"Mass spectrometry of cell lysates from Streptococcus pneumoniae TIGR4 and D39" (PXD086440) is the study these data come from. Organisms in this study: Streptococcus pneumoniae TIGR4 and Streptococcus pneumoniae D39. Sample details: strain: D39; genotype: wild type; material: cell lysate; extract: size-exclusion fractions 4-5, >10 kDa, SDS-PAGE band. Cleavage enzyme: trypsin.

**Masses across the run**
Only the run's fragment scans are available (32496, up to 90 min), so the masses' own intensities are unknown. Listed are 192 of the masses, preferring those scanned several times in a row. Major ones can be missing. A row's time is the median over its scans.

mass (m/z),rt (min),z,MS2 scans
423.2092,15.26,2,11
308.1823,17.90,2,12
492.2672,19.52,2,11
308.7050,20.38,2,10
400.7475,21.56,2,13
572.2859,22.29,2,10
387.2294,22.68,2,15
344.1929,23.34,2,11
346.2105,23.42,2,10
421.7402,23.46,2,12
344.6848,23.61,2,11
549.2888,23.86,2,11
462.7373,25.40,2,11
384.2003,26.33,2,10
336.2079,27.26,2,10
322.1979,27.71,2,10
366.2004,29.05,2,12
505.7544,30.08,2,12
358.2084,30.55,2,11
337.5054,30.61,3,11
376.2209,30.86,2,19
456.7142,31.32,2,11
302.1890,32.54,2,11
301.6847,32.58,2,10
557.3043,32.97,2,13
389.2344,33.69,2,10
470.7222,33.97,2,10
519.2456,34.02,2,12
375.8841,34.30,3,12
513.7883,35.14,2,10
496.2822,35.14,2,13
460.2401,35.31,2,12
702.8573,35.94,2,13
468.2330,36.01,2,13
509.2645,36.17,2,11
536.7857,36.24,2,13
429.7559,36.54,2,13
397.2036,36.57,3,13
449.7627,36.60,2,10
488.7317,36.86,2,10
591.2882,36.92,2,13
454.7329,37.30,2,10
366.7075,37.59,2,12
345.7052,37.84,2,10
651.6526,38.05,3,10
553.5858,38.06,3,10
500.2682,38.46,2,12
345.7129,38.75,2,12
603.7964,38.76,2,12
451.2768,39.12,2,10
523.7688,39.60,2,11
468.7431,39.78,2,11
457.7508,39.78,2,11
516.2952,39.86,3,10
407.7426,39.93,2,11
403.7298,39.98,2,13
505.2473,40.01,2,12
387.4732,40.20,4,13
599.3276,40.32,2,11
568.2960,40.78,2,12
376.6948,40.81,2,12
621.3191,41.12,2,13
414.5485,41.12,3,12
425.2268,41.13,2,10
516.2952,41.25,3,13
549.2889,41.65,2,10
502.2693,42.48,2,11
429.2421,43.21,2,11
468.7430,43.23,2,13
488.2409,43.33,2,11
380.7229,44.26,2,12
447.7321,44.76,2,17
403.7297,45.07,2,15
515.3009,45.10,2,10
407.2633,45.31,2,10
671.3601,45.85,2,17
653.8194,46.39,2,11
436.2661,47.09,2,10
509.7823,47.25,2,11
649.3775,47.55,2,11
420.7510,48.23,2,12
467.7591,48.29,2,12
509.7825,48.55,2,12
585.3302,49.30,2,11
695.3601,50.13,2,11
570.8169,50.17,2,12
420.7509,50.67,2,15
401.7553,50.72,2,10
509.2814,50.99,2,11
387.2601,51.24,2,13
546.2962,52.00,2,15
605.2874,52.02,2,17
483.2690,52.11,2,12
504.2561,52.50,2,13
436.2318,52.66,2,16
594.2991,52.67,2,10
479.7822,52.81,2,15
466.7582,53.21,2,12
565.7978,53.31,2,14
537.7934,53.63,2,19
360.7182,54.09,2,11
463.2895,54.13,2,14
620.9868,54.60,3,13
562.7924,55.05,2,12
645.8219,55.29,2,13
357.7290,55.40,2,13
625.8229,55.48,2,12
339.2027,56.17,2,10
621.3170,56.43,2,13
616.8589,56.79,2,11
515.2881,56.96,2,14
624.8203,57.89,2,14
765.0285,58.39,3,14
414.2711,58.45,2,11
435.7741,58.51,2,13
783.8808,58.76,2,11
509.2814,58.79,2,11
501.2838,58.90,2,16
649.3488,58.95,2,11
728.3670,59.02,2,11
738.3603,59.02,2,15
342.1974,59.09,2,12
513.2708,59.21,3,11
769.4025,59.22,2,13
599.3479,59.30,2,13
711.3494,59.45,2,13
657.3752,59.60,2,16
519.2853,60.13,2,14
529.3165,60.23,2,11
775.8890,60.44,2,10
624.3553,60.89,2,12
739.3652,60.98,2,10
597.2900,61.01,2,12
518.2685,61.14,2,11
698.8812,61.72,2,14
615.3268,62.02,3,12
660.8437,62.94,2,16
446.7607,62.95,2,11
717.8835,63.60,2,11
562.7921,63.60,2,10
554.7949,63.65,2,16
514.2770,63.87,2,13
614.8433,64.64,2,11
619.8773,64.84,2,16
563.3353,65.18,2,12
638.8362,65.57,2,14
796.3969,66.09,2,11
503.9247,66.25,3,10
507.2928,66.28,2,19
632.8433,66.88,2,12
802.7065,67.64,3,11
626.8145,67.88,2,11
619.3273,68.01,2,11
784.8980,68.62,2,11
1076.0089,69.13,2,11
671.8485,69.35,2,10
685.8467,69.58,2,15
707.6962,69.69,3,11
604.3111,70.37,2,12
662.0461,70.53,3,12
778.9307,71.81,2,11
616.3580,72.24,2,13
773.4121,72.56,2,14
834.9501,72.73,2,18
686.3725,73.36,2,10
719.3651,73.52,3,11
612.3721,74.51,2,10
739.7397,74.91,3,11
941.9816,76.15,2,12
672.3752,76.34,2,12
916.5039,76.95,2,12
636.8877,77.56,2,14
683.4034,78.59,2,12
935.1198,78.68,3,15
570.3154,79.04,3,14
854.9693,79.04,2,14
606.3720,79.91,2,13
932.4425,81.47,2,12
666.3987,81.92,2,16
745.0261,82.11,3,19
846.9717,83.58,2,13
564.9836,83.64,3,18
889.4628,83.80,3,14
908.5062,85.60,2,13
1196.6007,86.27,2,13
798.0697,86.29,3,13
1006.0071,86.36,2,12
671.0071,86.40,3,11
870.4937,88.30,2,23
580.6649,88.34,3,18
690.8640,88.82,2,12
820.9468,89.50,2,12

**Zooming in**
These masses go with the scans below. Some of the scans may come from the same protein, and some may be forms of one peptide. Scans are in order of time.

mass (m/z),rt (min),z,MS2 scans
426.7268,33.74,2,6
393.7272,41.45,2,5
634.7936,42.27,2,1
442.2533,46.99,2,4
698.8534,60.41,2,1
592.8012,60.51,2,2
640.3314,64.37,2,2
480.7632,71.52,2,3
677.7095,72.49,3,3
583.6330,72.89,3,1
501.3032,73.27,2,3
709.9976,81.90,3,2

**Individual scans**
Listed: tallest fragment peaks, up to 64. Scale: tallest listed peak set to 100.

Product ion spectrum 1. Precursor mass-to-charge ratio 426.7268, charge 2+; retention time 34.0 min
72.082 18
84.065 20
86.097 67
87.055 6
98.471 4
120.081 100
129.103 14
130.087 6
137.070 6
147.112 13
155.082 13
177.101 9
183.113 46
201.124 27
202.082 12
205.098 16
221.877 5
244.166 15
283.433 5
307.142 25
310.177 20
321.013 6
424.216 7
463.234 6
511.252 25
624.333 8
Suggested sequence: EVISNYK
Match confidence: 0.95
Competing matches: none
Peak identities: y1 147.112, y2 310.177, y3 424.216, y4 511.252, y5 624.333, y1-H2O 129.103, y1-NH3 130.087, a2 201.124, imm V 72.082, imm L/I 86.097, imm N 87.055

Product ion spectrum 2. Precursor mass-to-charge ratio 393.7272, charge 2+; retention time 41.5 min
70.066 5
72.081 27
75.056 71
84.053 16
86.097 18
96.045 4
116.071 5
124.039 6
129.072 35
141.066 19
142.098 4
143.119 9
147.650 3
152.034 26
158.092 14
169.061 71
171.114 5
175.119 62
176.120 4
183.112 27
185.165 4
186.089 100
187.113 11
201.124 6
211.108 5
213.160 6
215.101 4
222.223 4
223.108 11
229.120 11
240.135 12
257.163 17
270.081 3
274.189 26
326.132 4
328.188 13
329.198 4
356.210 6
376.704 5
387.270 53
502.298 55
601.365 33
Suggested sequence: GQVDLVR
Match confidence: 0.90
Competing matches: none
Peak identities: y1 175.119, y2 274.189, y3 387.270, y4 502.298, y5 601.365, b2 186.089, y6-H2O 2+ 356.210, b2-NH3 169.061, a2 158.092, a3 257.163, internal LV-CO 185.165, internal DL-CO 201.124, internal LV 213.160, internal VD 215.101, internal DL 229.120, internal VDL 328.188, imm V 72.081, imm L/I 86.097

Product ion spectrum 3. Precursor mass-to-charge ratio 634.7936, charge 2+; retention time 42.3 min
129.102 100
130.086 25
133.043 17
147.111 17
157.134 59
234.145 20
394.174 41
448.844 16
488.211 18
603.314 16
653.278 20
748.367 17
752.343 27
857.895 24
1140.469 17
Suggested sequence: KC[Carbamidomethyl]DIVC[Carbamidomethyl]VC[Carbamidomethyl]SK
Match confidence: 0.99
Competing matches: none
Peak identities: y1 147.111, y2 234.145, y3 394.174, y5 653.278, y6 752.343, y9 1140.469, y1-H2O 129.102, y1-NH3 130.086, imm C(cam) 133.043

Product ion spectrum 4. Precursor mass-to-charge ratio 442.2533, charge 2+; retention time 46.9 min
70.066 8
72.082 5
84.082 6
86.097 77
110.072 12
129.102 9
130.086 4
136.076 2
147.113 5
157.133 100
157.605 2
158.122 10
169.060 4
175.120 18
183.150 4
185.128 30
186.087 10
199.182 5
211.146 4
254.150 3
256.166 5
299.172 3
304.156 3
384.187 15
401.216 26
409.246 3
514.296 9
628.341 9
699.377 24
Suggested sequence: AIANLPER
Match confidence: 0.99
Competing matches: none
Peak identities: y1 175.120, y2 304.156, y3 401.216, y4 514.296, y5 628.341, y6 699.377, b2 185.128, b3 256.166, y3-NH3 384.187, a2 157.133, internal LP-CO 183.150, internal AN 186.087, internal LP 211.146, internal IAN 299.172, imm P 70.066, imm L/I 86.097

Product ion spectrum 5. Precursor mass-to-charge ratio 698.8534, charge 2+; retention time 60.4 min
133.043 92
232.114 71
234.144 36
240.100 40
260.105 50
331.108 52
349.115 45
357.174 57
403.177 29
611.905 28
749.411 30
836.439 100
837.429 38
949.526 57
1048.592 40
Suggested sequence: STC[Carbamidomethyl]VISISDSISK
Match confidence: 0.90
Competing matches: none
Peak identities: y2 234.144, y7 749.411, y8 836.439, y9 949.526, y10 1048.592, b3 349.115, b3-H2O 331.108, internal C[Carbamidomethyl]V-CO 232.114, internal C[Carbamidomethyl]V 260.105, imm C(cam) 133.043

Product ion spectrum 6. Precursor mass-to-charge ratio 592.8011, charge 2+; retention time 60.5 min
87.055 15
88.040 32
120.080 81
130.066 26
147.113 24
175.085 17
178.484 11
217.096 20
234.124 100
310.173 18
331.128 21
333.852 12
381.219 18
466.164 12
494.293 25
Suggested sequence: NFSNEVLAYK
Match confidence: 0.90
Competing matches: none
Peak identities: y1 147.113, y2 310.173, y3 381.219, y4 494.293, a1 87.055, a2 234.124, imm F 120.080

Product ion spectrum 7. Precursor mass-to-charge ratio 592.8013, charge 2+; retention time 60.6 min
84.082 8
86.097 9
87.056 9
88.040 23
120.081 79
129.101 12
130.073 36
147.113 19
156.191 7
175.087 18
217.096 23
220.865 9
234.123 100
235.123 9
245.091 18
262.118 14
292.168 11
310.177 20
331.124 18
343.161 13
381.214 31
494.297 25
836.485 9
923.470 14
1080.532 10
The same precursor as scan 6 and at about the same time. The peaks in common include scan 6's y1, y2, y3 and y4.
Suggested sequence: NFSNEVLAYK
Match confidence: 0.99
Competing matches: none
Peak identities: y1 147.113, y2 310.177, y3 381.214, y4 494.297, b2 262.118, y1-H2O 129.101, y2-H2O 292.168, b2-NH3 245.091, a1 87.056, a2 234.123, internal SNE 331.124, internal NEV 343.161, imm K-NH3 84.082, imm L/I 86.097, imm F 120.081

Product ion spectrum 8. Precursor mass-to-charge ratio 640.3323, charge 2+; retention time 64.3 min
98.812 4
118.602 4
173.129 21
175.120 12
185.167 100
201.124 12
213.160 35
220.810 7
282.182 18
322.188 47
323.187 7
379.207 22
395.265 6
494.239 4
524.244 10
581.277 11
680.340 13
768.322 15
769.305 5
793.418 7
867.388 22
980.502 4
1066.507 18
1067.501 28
Suggested sequence: LVSIVEDSDFR
Match confidence: 0.99
Competing matches: none
Peak identities: y1 175.120, y2 322.188, y4 524.244, y6 768.322, y7 867.388, y9 1067.501, b2 213.160, b3-H2O 282.182, b4-H2O 395.265, a2 185.167, internal SI-CO 173.129, internal SI 201.124
Probably co-isolated: LVGSEIVSDGFR (2+, m/z 639.84): y3 379.207, y4 494.239, y6 680.340, y7 793.418

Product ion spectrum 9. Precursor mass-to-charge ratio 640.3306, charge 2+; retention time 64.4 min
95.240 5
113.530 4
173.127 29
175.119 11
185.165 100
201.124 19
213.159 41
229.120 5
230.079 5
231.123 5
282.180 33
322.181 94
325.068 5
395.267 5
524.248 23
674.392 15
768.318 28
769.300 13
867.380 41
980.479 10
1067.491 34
The same precursor as scan 8 and at about the same time. Recurring here: scan 8's b2, y1, y4, y6, y7 and y9.
Suggested sequence: LVSIVEDSDFR
Match confidence: 0.99
Competing matches: none
Peak identities: y1 175.119, y4 524.248, y6 768.318, y7 867.380, y8 980.479, y9 1067.491, b2 213.159, b3-H2O 282.180, b4-H2O 395.267, a2 185.165, internal SI-CO 173.127, internal SI 201.124, internal VE 229.120

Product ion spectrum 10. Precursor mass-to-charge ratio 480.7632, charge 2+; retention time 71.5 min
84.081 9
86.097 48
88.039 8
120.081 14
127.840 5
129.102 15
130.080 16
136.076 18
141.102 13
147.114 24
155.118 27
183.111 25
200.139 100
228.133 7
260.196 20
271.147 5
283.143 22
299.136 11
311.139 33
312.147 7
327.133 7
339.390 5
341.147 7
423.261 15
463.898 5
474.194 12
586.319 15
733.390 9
Suggested sequence: NIFYYLK
Match confidence: 0.99
Competing matches: none
Peak identities: y1 147.114, y2 260.196, y3 423.261, y4 586.319, y5 733.390, b2 228.133, y1-H2O 129.102, a2 200.139, internal FY-CO 283.143, internal YY-CO 299.136, internal FY 311.139, internal YY 327.133, imm K-NH3 84.081, imm L/I 86.097, imm F 120.081, imm Y 136.076

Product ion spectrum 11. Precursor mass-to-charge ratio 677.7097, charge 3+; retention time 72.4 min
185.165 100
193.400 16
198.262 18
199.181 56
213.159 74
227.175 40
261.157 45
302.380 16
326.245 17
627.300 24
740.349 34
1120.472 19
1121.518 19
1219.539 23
Suggested sequence: VIIILPEHGNVEDELVNK
Match confidence: 0.90
Competing matches: none
Peak identities: y2 261.157, y11 2+ 627.300, y13 2+ 740.349, b2 213.159, b3 326.245, a2 185.165, internal II-CO 199.181, internal II 227.175

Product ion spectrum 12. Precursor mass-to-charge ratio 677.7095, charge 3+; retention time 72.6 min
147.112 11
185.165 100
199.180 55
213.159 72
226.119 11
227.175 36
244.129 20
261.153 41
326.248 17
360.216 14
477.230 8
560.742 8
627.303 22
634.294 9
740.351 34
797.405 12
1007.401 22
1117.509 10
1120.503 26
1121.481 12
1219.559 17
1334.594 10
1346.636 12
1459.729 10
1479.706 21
Same precursor as scan 11 and at about the same time. The peaks in common include that scan's b2, b3, y2, y11 2+ and y13 2+.
Suggested sequence: VIIILPEHGNVEDELVNK
Match confidence: 0.90
Competing matches: none
Peak identities: y1 147.112, y2 261.153, y3 360.216, y11 2+ 627.303, y13 1479.706, y13 2+ 740.351, b2 213.159, b3 326.248, y2-NH3 244.129, a2 185.165, internal II-CO 199.180, internal II 227.175, internal PEHGNV 634.294

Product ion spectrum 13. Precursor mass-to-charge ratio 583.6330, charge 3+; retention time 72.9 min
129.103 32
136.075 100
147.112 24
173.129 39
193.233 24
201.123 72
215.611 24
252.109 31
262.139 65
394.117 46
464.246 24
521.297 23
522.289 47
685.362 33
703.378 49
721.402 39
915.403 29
Suggested sequence: VIHNGLSIDDYFIDK
Match confidence: 0.90
Competing matches: none
Peak identities: y1 147.112, y2 262.139, y4 522.289, y5 685.362, y7 915.403, b7 721.402, y1-H2O 129.103, b7-H2O 703.378, internal LS-CO 173.129, internal LS 201.123, internal HN 252.109, imm Y 136.075

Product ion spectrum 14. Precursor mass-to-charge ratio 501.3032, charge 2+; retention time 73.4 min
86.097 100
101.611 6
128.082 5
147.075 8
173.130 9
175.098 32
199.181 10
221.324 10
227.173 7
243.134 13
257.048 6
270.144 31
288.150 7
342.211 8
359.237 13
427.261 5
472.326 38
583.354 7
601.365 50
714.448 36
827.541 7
Suggested sequence: SSILEIALR
Match confidence: 0.99
Competing matches: none
Peak identities: y3 359.237, y4 472.326, y5 601.365, y6 714.448, y7 827.541, y3-NH3 342.211, y5-H2O 583.354, b3-H2O 270.144, a2 147.075, internal LE 243.134, imm L/I 86.097

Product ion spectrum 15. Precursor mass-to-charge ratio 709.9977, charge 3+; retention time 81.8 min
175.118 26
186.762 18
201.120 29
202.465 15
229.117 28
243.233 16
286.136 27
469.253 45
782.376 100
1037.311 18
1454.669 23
Suggested sequence: LDGIEFHGFQSDPTDFFR
Match confidence: 0.90
Competing matches: none
Peak identities: y1 175.118, y3 469.253, y6 782.376, b2 229.117, b3 286.136, a2 201.120

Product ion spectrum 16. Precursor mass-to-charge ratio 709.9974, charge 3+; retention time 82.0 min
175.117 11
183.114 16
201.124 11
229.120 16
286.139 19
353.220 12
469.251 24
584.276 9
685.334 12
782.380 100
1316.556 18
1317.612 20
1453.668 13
The same precursor as scan 15 and at about the same time. Shared peaks include scan 15's b2, b3, y1, y3 and y6.
Suggested sequence: LDGIEFHGFQSDPTDFFR
Match confidence: 0.90
Competing matches: none
Peak identities: y1 175.117, y3 469.251, y4 584.276, y5 685.334, y6 782.380, y12 1453.668, b2 229.120, b3 286.139, a2 201.124

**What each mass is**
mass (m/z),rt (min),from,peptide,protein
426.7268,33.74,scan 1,EVISNYK,cps2I
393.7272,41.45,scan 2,GQVDLVR,cps2I
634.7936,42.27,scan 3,KC[Carbamidomethyl]DIVC[Carbamidomethyl]VC[Carbamidomethyl]SK,cps2I
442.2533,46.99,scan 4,AIANLPER,cps2I
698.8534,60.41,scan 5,STC[Carbamidomethyl]VISISDSISK,cps2I
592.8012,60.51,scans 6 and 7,NFSNEVLAYK,cps2I
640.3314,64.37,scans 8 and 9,LVSIVEDSDFR,cps2I
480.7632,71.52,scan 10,NIFYYLK,cps2I
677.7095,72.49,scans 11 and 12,VIIILPEHGNVEDELVNK,cps2I
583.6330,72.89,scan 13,VIHNGLSIDDYFIDK,cps2I
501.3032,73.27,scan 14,SSILEIALR,cps2I
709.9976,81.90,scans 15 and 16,LDGIEFHGFQSDPTDFFR,cps2I

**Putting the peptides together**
- Scans 1, 2, 3, 4, 5, 6, 7, 8, 9, 10, 11, 12, 13, 14, 15 and 16: 12 peptides of Cps2I (cps2I, Q9ZII0). These scans cover residues 25-53, 77-83, 160-182, 184-198, 219-233, 257-291 and 350-358 of its 385 residues.